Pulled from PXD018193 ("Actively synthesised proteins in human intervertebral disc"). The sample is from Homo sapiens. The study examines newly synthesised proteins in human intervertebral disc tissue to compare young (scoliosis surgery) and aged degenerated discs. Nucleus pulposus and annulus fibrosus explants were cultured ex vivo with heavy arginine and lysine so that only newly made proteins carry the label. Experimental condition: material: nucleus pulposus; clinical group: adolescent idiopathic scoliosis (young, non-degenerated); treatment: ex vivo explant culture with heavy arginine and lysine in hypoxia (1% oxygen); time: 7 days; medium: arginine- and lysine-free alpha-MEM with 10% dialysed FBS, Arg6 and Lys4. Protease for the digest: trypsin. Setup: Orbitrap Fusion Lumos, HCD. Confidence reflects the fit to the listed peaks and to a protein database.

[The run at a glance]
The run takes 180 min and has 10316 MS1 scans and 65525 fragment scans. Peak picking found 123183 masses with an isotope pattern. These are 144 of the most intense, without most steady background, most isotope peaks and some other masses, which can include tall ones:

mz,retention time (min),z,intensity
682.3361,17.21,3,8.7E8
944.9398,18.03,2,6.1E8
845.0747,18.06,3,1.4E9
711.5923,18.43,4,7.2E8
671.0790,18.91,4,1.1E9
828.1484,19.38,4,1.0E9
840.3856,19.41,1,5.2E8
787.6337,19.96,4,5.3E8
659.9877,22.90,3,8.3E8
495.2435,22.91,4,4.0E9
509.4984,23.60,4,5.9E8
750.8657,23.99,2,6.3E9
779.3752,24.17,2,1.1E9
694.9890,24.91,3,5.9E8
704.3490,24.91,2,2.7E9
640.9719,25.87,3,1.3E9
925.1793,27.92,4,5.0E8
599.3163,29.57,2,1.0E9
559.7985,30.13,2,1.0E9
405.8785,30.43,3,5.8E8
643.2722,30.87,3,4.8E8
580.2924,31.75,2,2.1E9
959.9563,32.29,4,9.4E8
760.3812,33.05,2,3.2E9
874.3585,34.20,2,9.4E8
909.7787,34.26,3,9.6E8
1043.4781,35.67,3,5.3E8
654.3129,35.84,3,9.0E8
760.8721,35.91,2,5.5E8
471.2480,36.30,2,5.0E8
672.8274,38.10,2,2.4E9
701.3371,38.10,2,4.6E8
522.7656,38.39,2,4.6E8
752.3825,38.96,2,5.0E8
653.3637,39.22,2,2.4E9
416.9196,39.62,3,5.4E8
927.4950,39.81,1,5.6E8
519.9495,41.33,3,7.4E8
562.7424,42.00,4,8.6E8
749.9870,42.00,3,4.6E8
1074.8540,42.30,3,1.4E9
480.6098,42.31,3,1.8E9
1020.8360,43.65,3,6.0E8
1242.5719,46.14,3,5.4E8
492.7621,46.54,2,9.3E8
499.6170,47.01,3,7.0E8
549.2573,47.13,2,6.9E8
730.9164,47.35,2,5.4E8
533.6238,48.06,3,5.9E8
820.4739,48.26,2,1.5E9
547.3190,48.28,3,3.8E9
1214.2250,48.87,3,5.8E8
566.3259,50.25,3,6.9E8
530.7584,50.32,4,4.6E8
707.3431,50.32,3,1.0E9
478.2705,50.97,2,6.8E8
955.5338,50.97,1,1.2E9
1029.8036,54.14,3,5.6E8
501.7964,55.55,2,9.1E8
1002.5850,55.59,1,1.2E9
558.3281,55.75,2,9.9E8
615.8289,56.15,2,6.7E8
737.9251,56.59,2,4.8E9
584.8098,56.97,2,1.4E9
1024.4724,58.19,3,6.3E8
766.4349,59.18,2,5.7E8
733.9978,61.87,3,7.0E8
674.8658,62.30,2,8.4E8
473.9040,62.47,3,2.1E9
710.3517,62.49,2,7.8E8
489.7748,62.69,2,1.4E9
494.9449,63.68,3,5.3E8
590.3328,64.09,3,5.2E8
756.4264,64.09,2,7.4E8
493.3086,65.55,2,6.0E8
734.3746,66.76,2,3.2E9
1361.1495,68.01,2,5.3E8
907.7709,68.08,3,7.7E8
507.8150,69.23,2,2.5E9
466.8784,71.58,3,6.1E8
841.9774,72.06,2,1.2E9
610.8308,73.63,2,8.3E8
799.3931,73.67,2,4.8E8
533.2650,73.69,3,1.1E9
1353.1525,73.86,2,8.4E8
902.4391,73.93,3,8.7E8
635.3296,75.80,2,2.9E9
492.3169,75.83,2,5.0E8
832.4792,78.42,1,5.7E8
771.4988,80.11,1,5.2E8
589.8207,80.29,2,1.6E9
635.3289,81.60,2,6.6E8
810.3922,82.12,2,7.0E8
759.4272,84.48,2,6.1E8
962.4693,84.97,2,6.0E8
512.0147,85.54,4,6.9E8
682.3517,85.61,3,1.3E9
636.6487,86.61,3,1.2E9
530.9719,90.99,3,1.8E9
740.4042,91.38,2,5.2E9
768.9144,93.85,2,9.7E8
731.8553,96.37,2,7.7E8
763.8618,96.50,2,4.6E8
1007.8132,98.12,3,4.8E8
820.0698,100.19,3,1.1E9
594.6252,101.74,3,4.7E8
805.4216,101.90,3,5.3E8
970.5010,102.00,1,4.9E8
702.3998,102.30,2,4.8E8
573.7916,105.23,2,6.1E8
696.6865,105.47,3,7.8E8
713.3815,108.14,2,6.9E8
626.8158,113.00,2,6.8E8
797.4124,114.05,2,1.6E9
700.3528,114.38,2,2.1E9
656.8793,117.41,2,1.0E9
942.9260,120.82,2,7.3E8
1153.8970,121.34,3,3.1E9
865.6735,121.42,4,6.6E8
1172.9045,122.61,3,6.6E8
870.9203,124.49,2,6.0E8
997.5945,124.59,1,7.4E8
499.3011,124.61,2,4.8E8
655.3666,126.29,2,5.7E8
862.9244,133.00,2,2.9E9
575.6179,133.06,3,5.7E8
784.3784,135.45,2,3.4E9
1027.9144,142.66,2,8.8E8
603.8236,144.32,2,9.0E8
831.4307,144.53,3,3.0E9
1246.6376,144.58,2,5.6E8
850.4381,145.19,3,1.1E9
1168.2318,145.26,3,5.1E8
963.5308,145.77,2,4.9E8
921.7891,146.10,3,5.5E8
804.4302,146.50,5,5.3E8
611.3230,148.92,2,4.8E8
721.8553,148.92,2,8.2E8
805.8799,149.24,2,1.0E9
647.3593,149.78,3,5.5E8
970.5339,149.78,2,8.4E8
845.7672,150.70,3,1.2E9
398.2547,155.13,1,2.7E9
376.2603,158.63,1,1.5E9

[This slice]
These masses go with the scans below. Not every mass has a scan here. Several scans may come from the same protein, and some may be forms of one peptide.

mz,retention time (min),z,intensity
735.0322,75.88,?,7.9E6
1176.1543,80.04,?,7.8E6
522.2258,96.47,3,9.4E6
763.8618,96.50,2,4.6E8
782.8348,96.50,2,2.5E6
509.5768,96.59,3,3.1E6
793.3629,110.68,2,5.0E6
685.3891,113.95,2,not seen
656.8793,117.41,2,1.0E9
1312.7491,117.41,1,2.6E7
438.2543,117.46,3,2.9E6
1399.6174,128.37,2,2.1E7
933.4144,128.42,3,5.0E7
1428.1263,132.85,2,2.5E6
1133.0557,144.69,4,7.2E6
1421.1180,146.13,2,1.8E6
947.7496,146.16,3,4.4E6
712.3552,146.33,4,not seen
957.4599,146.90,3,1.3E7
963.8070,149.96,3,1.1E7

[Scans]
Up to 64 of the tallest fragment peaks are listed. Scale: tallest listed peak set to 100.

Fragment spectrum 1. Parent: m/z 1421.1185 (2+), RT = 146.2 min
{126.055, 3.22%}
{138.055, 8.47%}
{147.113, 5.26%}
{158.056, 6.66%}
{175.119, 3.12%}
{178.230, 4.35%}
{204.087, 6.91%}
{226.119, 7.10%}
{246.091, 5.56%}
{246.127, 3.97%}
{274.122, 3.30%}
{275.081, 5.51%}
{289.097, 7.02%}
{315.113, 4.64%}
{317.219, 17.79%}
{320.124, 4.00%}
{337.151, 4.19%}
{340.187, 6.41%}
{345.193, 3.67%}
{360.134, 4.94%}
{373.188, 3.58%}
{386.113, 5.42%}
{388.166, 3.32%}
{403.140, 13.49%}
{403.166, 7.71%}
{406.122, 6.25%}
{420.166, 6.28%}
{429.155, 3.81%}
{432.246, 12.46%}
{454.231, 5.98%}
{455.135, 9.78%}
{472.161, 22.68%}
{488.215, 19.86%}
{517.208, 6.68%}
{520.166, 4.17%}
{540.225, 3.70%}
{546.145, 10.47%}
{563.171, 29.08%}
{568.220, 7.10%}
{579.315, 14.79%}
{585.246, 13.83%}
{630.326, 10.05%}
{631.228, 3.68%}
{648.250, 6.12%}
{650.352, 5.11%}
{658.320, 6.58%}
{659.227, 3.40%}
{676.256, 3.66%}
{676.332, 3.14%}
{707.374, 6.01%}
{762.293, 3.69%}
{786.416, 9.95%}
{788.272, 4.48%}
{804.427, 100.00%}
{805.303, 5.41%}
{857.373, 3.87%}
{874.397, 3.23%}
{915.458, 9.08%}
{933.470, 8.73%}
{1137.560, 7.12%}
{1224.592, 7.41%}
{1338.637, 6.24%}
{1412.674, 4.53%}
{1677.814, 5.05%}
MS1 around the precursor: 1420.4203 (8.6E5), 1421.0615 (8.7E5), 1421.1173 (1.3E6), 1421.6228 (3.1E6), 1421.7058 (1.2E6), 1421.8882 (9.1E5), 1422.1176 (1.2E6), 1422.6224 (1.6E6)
Best candidate: (carb)-NMNC(cam)IEMGGNPLENSGFEPGAFDGLK [85%] or anything else [15%]
Explained peaks: [(147.11, "y1"), (158.06, "b1"), (226.12, "int PGA"), (246.09, "int MN"), (246.13, "int C(cam)I-CO"), (274.12, "int C(cam)I"), (275.08, "int NC(cam)"), (289.10, "b2"), (317.22, "y3"), (320.12, "int FDG"), (340.19, "int PLE"), (360.13, "int MGGN"), (373.19, "int PGAF"), (386.11, "b3-NH3"), (388.17, "int NC(cam)I"), (403.14, "b3"), (403.17, "int C(cam)IE"), (406.12, "int MNC(cam)"), (432.25, "y4"), (454.23, "int NPLE"), (488.22, "int PGAFD"), (517.21, "int NC(cam)IE"), (546.15, "b4-NH3"), (563.17, "b4"), (579.32, "y5"), (650.35, "y6"), (659.23, "b5-NH3"), (676.26, "b5"), (707.37, "y7"), (786.42, "y8-H2O"), (788.27, "b6-NH3"), (804.43, "y8"), (805.30, "b6"), (915.46, "y9-H2O"), (933.47, "y9"), (1137.56, "y11"), (1224.59, "y12"), (1338.64, "y13"), (1677.81, "y16")]

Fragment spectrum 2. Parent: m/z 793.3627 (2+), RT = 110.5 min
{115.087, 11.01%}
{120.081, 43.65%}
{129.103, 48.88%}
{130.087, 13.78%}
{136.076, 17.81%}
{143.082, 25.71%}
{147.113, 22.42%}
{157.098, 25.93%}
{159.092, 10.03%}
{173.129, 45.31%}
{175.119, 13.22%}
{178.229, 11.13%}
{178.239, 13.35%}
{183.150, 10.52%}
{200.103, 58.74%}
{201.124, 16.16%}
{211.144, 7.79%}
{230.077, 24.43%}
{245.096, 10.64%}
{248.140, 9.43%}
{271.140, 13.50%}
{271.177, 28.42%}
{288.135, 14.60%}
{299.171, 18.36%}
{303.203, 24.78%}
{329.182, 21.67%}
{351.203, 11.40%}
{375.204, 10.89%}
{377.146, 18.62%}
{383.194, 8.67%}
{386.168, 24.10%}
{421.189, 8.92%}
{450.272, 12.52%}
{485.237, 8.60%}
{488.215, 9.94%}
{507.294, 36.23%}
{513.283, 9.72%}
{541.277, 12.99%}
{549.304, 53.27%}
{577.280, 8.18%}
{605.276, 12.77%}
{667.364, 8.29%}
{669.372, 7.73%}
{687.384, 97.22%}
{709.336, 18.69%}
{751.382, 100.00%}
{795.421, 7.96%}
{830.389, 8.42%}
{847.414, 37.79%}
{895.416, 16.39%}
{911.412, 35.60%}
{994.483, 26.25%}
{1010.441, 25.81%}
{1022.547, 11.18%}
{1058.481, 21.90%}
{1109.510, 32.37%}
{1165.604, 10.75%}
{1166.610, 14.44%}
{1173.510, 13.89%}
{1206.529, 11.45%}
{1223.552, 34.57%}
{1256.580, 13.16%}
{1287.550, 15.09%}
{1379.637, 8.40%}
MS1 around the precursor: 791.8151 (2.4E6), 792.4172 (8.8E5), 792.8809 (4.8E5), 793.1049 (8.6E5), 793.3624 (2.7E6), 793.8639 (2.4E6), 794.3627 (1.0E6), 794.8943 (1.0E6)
Best candidate: (carb)-VGVNDFC(cam)PM(ox)GFGVK [45%] or (carb)-VGVNDFC(cam)P(ox)MGFGVK [40%] or anything else [15%]
Positional isomers that this scan does not fully resolve.
Explained peaks for the leading candidate: [(115.09, "a1"), (120.08, "F immonium"), (129.10, "y1-H2O"), (130.09, "y1-NH3"), (143.08, "b1"), (147.11, "y1"), (200.10, "b2"), (271.14, "int GVN"), (271.18, "a3"), (299.17, "b3"), (303.20, "y3"), (377.15, "int NDF"), (386.17, "int GVND"), (450.27, "y4"), (507.29, "y5"), (605.28, "int PM(ox)GFGV"), (687.38, "y7-CH4SO"), (751.38, "y7"), (847.41, "y8-CH4SO"), (911.41, "y8"), (994.48, "y9-CH4SO"), (1058.48, "y9"), (1109.51, "y10-CH4SO"), (1173.51, "y10"), (1223.55, "y11-CH4SO"), (1287.55, "y11"), (1379.64, "y13-CH4SO")]

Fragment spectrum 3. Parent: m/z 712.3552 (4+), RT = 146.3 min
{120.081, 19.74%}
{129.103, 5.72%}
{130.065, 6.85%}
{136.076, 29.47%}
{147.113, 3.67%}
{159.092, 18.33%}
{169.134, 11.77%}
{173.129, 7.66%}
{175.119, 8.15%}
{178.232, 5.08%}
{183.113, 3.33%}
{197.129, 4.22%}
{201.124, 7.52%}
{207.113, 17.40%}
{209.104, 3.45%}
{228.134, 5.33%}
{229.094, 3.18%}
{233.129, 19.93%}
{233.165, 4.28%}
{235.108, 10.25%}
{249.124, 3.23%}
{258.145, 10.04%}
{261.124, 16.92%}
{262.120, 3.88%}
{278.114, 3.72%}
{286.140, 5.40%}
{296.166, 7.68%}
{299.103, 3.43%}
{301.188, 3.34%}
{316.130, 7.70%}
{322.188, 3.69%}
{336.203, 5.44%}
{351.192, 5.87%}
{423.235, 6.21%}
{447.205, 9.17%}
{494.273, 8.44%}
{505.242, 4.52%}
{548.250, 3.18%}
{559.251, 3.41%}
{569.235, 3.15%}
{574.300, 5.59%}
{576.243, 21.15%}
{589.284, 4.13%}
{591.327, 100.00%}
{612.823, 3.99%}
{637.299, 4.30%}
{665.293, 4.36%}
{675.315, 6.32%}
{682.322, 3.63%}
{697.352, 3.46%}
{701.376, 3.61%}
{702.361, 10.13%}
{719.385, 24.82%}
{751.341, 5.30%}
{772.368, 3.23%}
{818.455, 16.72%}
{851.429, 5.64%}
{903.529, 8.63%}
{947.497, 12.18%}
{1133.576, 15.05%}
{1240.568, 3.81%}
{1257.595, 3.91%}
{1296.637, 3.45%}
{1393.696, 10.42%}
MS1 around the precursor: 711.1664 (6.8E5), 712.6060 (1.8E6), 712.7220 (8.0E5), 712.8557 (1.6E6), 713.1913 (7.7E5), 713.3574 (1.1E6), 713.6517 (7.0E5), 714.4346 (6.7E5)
Best candidate: AYYNGISLFNNPVPYWEVQPATFR [99%]
Explained peaks: [(120.08, "F immonium"), (136.08, "Y immonium"), (159.09, "W immonium"), (169.13, "int PV-CO"), (173.13, "int IS-CO"), (175.12, "y1"), (183.11, "int IS-H2O"), (197.13, "int PV"), (201.12, "int IS"), (207.11, "a2"), (228.13, "int VQ"), (229.09, "int NN"), (233.13, "int PY-CO"), (235.11, "b2"), (249.12, "int TF"), (258.15, "int GIS"), (261.12, "int PY"), (262.12, "int FN"), (278.11, "int YN"), (296.17, "y5(2+)"), (316.13, "int WE"), (322.19, "y2"), (351.19, "y6-H2O(2+)"), (423.24, "y3"), (447.21, "int PYW"), (494.27, "y4"), (569.24, "b5"), (574.30, "y5-NH3"), (576.24, "int PYWE"), (591.33, "y5"), (665.29, "b6-NH3"), (675.32, "int PYWEV"), (682.32, "b6"), (697.35, "y11(2+)"), (701.38, "y6-H2O"), (702.36, "y6-NH3"), (719.39, "y6"), (751.34, "b7-H2O"), (772.37, "int PVPYWE"), (818.46, "y7"), (947.50, "y8"), (1133.58, "y9"), (1240.57, "b11-NH3"), (1257.60, "b11"), (1296.64, "y10"), (1393.70, "y11")]

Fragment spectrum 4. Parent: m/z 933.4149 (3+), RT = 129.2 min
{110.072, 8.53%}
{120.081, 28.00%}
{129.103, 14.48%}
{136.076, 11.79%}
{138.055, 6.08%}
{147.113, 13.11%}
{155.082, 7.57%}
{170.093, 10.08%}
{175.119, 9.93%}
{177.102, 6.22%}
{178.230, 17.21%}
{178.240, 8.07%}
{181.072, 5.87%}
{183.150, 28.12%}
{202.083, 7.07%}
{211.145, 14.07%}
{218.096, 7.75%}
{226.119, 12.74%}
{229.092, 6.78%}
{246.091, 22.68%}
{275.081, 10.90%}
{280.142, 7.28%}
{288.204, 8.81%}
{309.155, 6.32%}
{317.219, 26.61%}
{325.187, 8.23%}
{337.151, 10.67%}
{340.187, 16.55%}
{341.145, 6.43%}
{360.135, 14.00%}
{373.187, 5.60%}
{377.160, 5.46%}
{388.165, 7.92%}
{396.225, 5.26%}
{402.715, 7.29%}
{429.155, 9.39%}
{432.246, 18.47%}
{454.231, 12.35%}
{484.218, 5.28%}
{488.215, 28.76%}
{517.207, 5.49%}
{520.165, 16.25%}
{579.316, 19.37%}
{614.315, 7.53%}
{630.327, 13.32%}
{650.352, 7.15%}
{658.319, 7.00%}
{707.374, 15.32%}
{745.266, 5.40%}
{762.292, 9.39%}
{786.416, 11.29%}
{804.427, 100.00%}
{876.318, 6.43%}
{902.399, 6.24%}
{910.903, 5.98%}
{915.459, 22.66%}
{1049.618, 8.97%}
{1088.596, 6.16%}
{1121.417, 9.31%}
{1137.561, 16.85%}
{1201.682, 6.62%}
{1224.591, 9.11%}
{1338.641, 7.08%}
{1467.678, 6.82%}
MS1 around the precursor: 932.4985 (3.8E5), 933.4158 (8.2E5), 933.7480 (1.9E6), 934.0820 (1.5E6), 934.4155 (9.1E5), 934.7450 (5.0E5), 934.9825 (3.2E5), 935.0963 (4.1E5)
Relative to scan 1, this peptide measures about 43.00 Da lighter. The peaks in common include scan 1's y4, y5, y6, y7, y8, y11, y12 and y13. Shifted by that mass: scan 1's b2 to 246.09, b3 to 360.14, b4 to 520.17, b6 to 762.29.
Best candidate: NMNC(cam)IEMGGNPLENSGFEPGAFDGLK [99%]
Explained peaks: [(120.08, "F immonium"), (129.10, "y1-H2O"), (147.11, "y1"), (155.08, "int PG"), (183.15, "int PL-CO"), (202.08, "int NS"), (211.15, "int PL"), (218.10, "a2"), (226.12, "int PGA"), (229.09, "int GGN"), (246.09, "b2"), (275.08, "int NC(cam)"), (317.22, "y3"), (325.19, "int NPL"), (340.19, "int PLE"), (360.14, "b3"), (373.19, "int PGAF"), (388.17, "int NC(cam)I"), (402.72, "y8(2+)"), (432.25, "y4"), (454.23, "int NPLE"), (488.22, "int PGAFD"), (517.21, "int NC(cam)IE"), (520.17, "b4"), (579.32, "y5"), (650.35, "y6"), (707.37, "y7"), (745.27, "b6-NH3"), (762.29, "b6"), (786.42, "y8-H2O"), (804.43, "y8"), (915.46, "y9-H2O"), (1121.42, "b10"), (1137.56, "y11"), (1224.59, "y12"), (1338.64, "y13"), (1467.68, "y14")]

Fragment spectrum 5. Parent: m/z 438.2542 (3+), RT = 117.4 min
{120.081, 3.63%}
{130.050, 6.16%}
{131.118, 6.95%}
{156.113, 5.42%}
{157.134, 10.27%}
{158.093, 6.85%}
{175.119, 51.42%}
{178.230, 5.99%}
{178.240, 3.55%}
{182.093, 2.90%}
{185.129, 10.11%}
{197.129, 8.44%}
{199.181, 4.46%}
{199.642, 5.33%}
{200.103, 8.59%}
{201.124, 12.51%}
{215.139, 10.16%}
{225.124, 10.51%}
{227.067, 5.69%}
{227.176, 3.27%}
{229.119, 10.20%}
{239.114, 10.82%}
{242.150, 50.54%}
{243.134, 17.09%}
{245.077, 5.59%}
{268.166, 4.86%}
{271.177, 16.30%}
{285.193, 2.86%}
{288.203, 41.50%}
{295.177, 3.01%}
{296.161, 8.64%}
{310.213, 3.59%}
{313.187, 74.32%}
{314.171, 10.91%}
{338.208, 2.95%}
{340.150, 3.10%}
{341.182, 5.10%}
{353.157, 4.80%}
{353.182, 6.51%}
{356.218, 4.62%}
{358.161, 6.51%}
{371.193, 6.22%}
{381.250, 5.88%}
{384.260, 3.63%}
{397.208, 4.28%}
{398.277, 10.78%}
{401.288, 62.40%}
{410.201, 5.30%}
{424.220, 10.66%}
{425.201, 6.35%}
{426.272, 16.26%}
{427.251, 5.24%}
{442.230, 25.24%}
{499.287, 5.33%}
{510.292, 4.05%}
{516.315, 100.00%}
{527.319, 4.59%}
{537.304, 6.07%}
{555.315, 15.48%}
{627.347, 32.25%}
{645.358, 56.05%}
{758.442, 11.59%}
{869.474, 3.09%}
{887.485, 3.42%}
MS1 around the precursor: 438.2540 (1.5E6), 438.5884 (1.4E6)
Best candidate: IQAIELEDLLR [99%]
Explained peaks: [(157.13, "int AI-CO"), (158.09, "y1-NH3"), (175.12, "y1"), (185.13, "int AI"), (199.18, "int LL-CO"), (200.10, "int QA"), (201.12, "int DL-CO"), (215.14, "int IE-CO"), (225.12, "b2-NH3"), (227.07, "int ED-H2O"), (227.18, "int LL"), (229.12, "int DL"), (242.15, "b2"), (243.13, "int IE"), (245.08, "int ED"), (271.18, "y2-NH3"), (285.19, "a3"), (288.20, "y2"), (295.18, "b3-H2O"), (296.16, "b3-NH3"), (313.19, "b3"), (314.17, "int AIE"), (338.21, "int IEL-H2O"), (340.15, "int LED-H2O"), (356.22, "int IEL"), (358.16, "int LED"), (384.26, "y3-NH3"), (398.28, "a4"), (401.29, "y3"), (426.27, "b4"), (442.23, "int QAIE"), (499.29, "y4-NH3"), (516.32, "y4"), (527.32, "a5"), (537.30, "b5-H2O"), (555.32, "b5"), (627.35, "y5-H2O"), (645.36, "y5"), (758.44, "y6"), (869.47, "y7-H2O"), (887.49, "y7")]

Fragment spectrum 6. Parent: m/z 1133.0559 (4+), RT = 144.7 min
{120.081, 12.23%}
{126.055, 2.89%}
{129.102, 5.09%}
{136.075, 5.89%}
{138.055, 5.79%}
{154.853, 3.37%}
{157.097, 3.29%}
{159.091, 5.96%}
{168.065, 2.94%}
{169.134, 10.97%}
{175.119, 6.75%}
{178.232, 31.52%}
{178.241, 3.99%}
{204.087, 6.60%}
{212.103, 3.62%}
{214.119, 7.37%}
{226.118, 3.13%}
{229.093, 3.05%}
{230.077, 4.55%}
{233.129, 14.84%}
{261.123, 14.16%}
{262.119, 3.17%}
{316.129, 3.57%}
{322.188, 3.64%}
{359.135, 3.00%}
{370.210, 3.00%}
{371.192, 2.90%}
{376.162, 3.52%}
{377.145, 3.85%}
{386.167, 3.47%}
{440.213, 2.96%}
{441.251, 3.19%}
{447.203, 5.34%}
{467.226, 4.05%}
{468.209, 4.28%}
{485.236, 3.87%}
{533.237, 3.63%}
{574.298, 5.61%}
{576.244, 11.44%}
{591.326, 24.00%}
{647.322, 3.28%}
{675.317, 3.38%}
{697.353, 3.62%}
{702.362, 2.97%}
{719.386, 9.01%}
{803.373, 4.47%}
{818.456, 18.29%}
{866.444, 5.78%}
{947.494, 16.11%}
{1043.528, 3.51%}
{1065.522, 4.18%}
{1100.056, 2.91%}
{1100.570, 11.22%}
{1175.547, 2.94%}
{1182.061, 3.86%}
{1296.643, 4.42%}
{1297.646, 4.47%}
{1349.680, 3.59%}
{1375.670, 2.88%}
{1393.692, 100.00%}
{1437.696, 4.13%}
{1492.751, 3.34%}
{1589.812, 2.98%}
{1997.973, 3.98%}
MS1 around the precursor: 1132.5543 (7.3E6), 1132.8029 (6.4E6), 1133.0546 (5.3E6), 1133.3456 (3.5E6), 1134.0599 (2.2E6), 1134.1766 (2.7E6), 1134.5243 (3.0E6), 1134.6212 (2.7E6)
Best candidate: VGVNDFC(cam)PM(ox)GFGVKRAYYNGISLFNNPVPYWEVQPATFR as its M+3 isotope [50%] or VGVNDFC(cam)P(ox)MGFGVKRAYYNGISLFNNPVPYWEVQPATFR as its M+3 isotope [25%] or VGVNDFC(cam)PM(ox)GFGVKRAYYN(deam)GISLFNNPVPYWEVQPATFR as its M+2 isotope [10%] or anything else [15%]
Explained peaks for the leading candidate: [(120.08, "F immonium"), (129.10, "a2"), (136.08, "Y immonium"), (157.10, "b2"), (159.09, "W immonium"), (175.12, "y1"), (212.10, "int NP"), (214.12, "int VN"), (226.12, "int QP"), (229.09, "int NN"), (230.08, "int ND"), (233.13, "int PY-CO"), (261.12, "int PY"), (262.12, "int FN"), (316.13, "int WE"), (322.19, "y2"), (370.21, "b4"), (376.16, "int FNN"), (377.15, "int NDF"), (386.17, "int GVND"), (447.20, "int PYW"), (467.23, "b5-H2O"), (468.21, "b5-NH3"), (485.24, "b5"), (574.30, "y5-NH3"), (576.24, "int PYWE"), (591.33, "y5"), (675.32, "int PYWEV"), (697.35, "y11(2+)"), (702.36, "y6-NH3"), (719.39, "y6"), (803.37, "int PYWEVQ"), (818.46, "y7"), (947.49, "y8"), (1296.64, "y10"), (1297.65, "y22-H2O(2+)"), (1375.67, "y11-H2O"), (1393.69, "y11"), (1492.75, "y12"), (1589.81, "y13")]

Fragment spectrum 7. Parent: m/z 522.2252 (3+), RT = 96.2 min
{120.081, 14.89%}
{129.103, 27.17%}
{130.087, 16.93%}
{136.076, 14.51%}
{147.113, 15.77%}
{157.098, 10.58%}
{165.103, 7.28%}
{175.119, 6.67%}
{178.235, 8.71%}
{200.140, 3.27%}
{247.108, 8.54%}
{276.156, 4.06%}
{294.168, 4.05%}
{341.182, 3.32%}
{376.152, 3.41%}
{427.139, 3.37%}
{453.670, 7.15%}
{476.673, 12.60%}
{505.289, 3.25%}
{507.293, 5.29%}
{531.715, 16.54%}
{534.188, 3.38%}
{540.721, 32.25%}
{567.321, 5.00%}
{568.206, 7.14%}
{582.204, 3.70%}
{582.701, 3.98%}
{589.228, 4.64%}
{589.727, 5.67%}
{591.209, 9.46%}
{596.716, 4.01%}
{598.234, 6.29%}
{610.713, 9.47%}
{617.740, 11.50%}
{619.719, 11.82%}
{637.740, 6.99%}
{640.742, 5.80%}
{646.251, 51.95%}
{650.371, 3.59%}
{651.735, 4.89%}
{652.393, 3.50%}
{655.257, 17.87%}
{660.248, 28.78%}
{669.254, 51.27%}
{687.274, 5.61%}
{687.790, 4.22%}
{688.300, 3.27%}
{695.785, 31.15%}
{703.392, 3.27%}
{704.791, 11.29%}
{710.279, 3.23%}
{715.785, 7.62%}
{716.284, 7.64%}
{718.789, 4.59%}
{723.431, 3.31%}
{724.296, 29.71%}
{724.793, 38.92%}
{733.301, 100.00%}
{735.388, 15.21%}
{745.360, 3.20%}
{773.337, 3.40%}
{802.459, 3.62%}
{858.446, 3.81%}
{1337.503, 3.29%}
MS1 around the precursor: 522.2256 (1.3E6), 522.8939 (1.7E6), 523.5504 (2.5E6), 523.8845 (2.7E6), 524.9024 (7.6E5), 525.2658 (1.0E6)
Best candidate: VGVNDFC(cam)PMGFGVK and a calcium ion in place of two protons (+37.947 Da), position not fixed by the fragments [90%]
Explained peaks: [(120.08, "F immonium"), (129.10, "a2"), (130.09, "y1-NH3"), (147.11, "y1"), (157.10, "b2"), (507.29, "y5"), (589.23, "y10-H2O(2+)"), (589.73, "y10-NH3(2+)"), (598.23, "y10(2+)"), (646.25, "y11-H2O(2+)"), (655.26, "y11(2+)"), (695.79, "y12-H2O(2+)"), (704.79, "y12(2+)"), (724.30, "y13-H2O(2+)"), (724.79, "y13-NH3(2+)"), (733.30, "y13(2+)"), (735.39, "y7")]

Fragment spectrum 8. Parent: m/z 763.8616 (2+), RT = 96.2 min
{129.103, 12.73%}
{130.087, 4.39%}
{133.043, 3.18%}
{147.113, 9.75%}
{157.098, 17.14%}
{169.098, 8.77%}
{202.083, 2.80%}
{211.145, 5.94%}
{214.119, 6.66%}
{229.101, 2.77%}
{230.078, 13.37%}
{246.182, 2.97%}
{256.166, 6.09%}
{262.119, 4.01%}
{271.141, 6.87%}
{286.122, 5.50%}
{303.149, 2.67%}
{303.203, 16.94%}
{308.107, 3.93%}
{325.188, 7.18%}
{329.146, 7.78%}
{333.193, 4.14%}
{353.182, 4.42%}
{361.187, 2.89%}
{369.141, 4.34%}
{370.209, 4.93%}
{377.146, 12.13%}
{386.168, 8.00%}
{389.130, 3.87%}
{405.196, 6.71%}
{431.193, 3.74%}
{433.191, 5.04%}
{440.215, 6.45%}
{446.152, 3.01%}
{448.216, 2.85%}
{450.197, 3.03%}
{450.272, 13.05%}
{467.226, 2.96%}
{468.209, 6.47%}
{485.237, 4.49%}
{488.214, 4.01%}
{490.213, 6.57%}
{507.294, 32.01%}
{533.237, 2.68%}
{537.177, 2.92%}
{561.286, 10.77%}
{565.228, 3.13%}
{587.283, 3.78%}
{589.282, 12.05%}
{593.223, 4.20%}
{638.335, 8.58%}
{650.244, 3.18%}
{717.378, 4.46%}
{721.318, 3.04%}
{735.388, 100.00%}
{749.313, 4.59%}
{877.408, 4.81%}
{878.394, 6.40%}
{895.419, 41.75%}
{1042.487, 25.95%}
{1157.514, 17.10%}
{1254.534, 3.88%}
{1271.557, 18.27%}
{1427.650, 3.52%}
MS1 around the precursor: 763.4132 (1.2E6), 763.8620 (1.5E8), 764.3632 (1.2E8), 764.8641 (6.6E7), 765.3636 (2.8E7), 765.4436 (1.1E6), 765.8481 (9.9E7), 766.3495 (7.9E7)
Against scan 7, this peptide measures about 37.95 Da lighter. Recurring here: that scan's b2, y1, y5 and y7.
Best candidate: VGVNDFC(cam)PMGFGVK [99%]
Explained peaks: [(129.10, "a2"), (130.09, "y1-NH3"), (133.04, "C(cam) immonium"), (147.11, "y1"), (157.10, "b2"), (202.08, "int ND-CO"), (214.12, "int VN"), (229.10, "int PM"), (230.08, "int ND"), (246.18, "y2"), (256.17, "b3"), (262.12, "int GFG"), (271.14, "int GVN"), (286.12, "int PMG"), (303.20, "y3"), (308.11, "int FC(cam)"), (329.15, "int VND"), (353.18, "b4-NH3"), (361.19, "int GFGV"), (370.21, "b4"), (377.15, "int NDF"), (386.17, "int GVND"), (389.13, "int C(cam)PM"), (433.19, "int PMGF"), (446.15, "int C(cam)PMG"), (448.22, "y8(2+)"), (450.27, "y4"), (467.23, "b5-H2O"), (468.21, "b5-NH3"), (485.24, "b5"), (490.21, "int PMGFG"), (507.29, "y5"), (537.18, "int NDFC(cam)"), (589.28, "int PMGFGV"), (638.34, "y6"), (735.39, "y7"), (878.39, "y8-NH3"), (895.42, "y8"), (1042.49, "y9"), (1157.51, "y10"), (1254.53, "y11-NH3"), (1271.56, "y11"), (1427.65, "y13")]

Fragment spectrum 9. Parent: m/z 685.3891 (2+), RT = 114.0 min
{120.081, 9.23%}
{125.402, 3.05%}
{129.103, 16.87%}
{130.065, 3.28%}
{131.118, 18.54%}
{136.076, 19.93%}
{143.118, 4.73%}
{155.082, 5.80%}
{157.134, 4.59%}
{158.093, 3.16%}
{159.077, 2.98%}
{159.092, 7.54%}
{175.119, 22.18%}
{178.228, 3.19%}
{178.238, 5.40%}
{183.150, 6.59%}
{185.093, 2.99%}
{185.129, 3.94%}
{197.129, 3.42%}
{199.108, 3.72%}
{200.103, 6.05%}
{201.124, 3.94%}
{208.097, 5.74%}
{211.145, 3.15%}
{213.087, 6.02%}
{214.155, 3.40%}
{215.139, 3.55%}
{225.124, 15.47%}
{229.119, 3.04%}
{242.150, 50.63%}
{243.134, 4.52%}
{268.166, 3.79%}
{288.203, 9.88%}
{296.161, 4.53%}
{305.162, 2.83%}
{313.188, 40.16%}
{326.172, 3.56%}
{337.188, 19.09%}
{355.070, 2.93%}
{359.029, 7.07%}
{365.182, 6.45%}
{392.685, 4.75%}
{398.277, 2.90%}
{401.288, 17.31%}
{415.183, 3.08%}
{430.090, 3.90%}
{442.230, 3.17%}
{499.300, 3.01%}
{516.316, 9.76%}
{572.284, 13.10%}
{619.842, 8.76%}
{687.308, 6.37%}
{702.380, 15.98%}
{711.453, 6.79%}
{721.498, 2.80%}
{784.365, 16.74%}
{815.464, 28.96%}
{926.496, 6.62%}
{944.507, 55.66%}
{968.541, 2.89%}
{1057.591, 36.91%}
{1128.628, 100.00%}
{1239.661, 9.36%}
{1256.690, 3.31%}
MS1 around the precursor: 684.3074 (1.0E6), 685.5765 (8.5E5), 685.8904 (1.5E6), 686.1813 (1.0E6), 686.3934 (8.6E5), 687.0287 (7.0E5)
Compared with scan 5, this peptide measures about 57.02 Da heavier. The peaks in common include scan 5's b2, b3, y1, y2, y3 and y4. Moved by the same mass: scan 5's y5 to 702.38, y6 to 815.46, y7 to 944.51.
Best candidate: IQAIELE(cam)DLLR [75%] or anything else [25%]
Explained peaks: [(157.13, "int AI-CO"), (158.09, "y1-NH3"), (175.12, "y1"), (185.13, "int AI"), (200.10, "int QA"), (201.12, "int DL-CO"), (214.16, "a2"), (215.14, "int IE-CO"), (225.12, "b2-NH3"), (229.12, "int DL"), (242.15, "b2"), (243.13, "int IE"), (288.20, "y2"), (296.16, "b3-NH3"), (313.19, "b3"), (401.29, "y3"), (415.18, "int LE(cam)D"), (442.23, "int QAIE"), (516.32, "y4"), (619.84, "y10-H2O(2+)"), (702.38, "y5"), (815.46, "y6"), (926.50, "y7-H2O"), (944.51, "y7"), (1057.59, "y8"), (1128.63, "y9"), (1239.66, "y10-NH3"), (1256.69, "y10")]

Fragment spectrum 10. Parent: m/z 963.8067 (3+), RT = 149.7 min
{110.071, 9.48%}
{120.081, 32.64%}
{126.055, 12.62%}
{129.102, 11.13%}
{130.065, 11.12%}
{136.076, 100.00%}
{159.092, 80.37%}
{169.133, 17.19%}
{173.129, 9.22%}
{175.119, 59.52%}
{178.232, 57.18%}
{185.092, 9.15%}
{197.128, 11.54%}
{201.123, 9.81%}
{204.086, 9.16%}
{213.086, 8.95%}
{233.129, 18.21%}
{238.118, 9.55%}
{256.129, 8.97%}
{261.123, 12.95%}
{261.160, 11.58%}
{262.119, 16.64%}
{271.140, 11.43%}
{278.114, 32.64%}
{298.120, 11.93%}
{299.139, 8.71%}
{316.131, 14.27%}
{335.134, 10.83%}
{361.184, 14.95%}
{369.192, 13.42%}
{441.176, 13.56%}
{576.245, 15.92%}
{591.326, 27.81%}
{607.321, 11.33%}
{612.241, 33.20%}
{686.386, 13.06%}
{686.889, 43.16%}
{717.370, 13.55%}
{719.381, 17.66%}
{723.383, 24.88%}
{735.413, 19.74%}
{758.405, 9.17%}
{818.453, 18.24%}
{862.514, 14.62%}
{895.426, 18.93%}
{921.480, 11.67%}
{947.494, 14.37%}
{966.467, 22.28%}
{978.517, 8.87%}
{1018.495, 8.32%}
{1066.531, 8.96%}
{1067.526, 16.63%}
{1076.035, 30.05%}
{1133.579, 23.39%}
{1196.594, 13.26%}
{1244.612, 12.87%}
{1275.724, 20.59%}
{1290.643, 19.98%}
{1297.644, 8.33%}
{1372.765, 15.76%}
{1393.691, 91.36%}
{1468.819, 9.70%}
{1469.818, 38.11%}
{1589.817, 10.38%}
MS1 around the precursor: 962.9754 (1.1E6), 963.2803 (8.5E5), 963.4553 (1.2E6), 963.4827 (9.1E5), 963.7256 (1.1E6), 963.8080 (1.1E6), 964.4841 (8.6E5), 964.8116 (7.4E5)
Best candidate: (carb)-AYYNGISLFNNPVPYWEVQPATFR [40%] or anything else [60%]
Explained peaks: [(120.08, "F immonium"), (136.08, "Y immonium"), (159.09, "W immonium"), (169.13, "int PV-CO"), (173.13, "int IS-CO"), (175.12, "y1"), (197.13, "int PV"), (201.12, "int IS"), (233.13, "int PY-CO"), (261.12, "int PY"), (261.16, "int LF"), (262.12, "int FN"), (278.11, "b2"), (298.12, "int WE-H2O"), (316.13, "int WE"), (335.13, "int YNG"), (441.18, "b3"), (576.25, "int PYWE"), (591.33, "y5"), (612.24, "b5"), (719.38, "y6"), (818.45, "y7"), (947.49, "y8"), (1133.58, "y9"), (1297.64, "y22-H2O(2+)"), (1393.69, "y11"), (1589.82, "y13")]

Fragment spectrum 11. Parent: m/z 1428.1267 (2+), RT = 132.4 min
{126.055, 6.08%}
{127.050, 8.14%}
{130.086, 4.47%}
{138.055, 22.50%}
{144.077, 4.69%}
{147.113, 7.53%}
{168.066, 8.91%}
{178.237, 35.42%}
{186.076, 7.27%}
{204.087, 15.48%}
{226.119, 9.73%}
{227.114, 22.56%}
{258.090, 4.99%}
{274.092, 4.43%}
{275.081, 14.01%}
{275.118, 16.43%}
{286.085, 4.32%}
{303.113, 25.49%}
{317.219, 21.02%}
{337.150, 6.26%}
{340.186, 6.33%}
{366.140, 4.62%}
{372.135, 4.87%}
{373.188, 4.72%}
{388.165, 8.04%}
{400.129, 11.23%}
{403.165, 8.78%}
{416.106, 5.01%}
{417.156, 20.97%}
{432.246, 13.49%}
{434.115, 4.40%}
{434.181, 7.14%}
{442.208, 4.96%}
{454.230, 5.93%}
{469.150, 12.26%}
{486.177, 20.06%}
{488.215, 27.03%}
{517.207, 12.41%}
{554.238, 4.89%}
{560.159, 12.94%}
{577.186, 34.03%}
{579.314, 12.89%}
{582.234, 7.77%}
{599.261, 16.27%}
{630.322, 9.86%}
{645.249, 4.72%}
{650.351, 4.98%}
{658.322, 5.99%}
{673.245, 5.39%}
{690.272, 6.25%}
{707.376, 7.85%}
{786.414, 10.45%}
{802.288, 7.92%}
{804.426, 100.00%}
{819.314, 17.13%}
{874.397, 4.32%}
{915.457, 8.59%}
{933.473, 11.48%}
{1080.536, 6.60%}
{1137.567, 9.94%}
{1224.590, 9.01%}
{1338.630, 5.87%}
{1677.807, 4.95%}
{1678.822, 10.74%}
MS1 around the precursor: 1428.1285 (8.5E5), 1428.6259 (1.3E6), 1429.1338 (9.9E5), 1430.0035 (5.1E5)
Best candidate: (cam)-NMNC(cam)IEMGGNPLENSGFEPGAFDGLK [35%] or NM(cam)NC(cam)IEMGGNPLENSGFEPGAFDGLK [30%] or anything else [35%]
Positional isomers that this scan does not fully resolve.
Explained peaks for the leading candidate: [(130.09, "y1-NH3"), (144.08, "a1"), (147.11, "y1"), (226.12, "int PGA"), (275.08, "int NC(cam)"), (275.12, "a2"), (286.09, "b2-NH3"), (303.11, "b2"), (317.22, "y3"), (340.19, "int PLE"), (373.19, "int PGAF"), (388.17, "int NC(cam)I"), (400.13, "b3-NH3"), (403.17, "int C(cam)IE"), (417.16, "b3"), (432.25, "y4"), (454.23, "int NPLE"), (488.22, "int PGAFD"), (517.21, "int NC(cam)IE"), (560.16, "b4-NH3"), (577.19, "b4"), (579.31, "y5"), (650.35, "y6"), (673.25, "b5-NH3"), (690.27, "b5"), (707.38, "y7"), (786.41, "y8-H2O"), (802.29, "b6-NH3"), (804.43, "y8"), (819.31, "b6"), (915.46, "y9-H2O"), (933.47, "y9"), (1080.54, "y10"), (1137.57, "y11"), (1224.59, "y12"), (1338.63, "y13"), (1677.81, "y16")]

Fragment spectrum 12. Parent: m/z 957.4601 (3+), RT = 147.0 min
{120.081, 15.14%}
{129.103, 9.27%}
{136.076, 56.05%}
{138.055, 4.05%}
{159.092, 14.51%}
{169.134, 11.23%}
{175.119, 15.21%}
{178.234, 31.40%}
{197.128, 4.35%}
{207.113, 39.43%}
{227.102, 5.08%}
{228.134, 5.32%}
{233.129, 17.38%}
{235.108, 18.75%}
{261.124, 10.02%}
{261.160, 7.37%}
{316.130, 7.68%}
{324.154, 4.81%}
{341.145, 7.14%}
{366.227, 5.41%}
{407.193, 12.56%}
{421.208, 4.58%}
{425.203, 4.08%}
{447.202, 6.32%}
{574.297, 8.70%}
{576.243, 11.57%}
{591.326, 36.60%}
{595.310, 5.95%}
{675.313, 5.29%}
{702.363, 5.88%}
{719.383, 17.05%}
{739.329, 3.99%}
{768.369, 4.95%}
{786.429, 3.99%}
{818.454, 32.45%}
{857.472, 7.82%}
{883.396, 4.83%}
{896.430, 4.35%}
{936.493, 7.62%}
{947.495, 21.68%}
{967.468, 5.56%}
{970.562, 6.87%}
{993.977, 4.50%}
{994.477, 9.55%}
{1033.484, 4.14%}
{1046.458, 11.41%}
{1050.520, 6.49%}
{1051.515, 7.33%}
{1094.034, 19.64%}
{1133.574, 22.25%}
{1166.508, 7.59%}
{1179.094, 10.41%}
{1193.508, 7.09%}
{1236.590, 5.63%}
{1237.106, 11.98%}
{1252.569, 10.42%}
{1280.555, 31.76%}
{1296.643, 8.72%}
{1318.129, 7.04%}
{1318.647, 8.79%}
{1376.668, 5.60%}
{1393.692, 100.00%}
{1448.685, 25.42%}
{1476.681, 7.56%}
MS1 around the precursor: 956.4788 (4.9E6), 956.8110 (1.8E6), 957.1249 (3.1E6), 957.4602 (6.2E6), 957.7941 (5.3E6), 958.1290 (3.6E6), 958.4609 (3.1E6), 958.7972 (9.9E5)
Best candidate: unknown

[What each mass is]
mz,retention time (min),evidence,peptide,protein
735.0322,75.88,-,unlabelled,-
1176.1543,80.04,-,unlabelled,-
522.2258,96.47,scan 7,VGVNDFC(cam)PMGFGVK with a calcium ion in place of two protons (+37.947 Da); the site is not settled,BGN
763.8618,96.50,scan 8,VGVNDFC(cam)PMGFGVK,BGN
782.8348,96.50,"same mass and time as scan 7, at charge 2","VGVNDFC(cam)PMGFGVK, carrying a calcium ion in place of two protons (+37.947 Da) at an undetermined site",BGN
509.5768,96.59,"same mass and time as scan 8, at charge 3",VGVNDFC(cam)PMGFGVK,BGN
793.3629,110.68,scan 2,(carb)-VGVNDFC(cam)PM(ox)GFGVK (site uncertain),BGN
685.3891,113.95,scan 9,IQAIELE(cam)DLLR (uncertain),"BGN, if the peptide is right"
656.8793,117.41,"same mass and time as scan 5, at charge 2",IQAIELEDLLR,BGN
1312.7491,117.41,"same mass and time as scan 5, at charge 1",IQAIELEDLLR,BGN
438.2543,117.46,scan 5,IQAIELEDLLR,BGN
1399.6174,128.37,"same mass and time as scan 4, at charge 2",NMNC(cam)IEMGGNPLENSGFEPGAFDGLK,BGN
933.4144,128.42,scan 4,NMNC(cam)IEMGGNPLENSGFEPGAFDGLK,BGN
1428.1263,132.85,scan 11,(cam)-NMNC(cam)IEMGGNPLENSGFEPGAFDGLK (only a guess),"BGN, if the peptide is right"
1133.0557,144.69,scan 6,VGVNDFC(cam)PM(ox)GFGVKRAYYNGISLFNNPVPYWEVQPATFR as its M+3 isotope (modification uncertain),BGN
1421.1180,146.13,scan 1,(carb)-NMNC(cam)IEMGGNPLENSGFEPGAFDGLK,BGN
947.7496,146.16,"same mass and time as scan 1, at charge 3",(carb)-NMNC(cam)IEMGGNPLENSGFEPGAFDGLK,BGN
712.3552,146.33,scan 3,AYYNGISLFNNPVPYWEVQPATFR,BGN
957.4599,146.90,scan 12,unlabelled,-
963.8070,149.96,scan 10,(carb)-AYYNGISLFNNPVPYWEVQPATFR (only a guess),"BGN, if the peptide is right"

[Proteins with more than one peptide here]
- Scans 1, 2, 3, 4, 5, 6, 7 and 8: 5 peptides of Biglycan (BGN, P21810). These scans cover residues 184-209, 241-251 and 315-353 of its 368 residues. Scans 9, 10 and 11 may belong here too.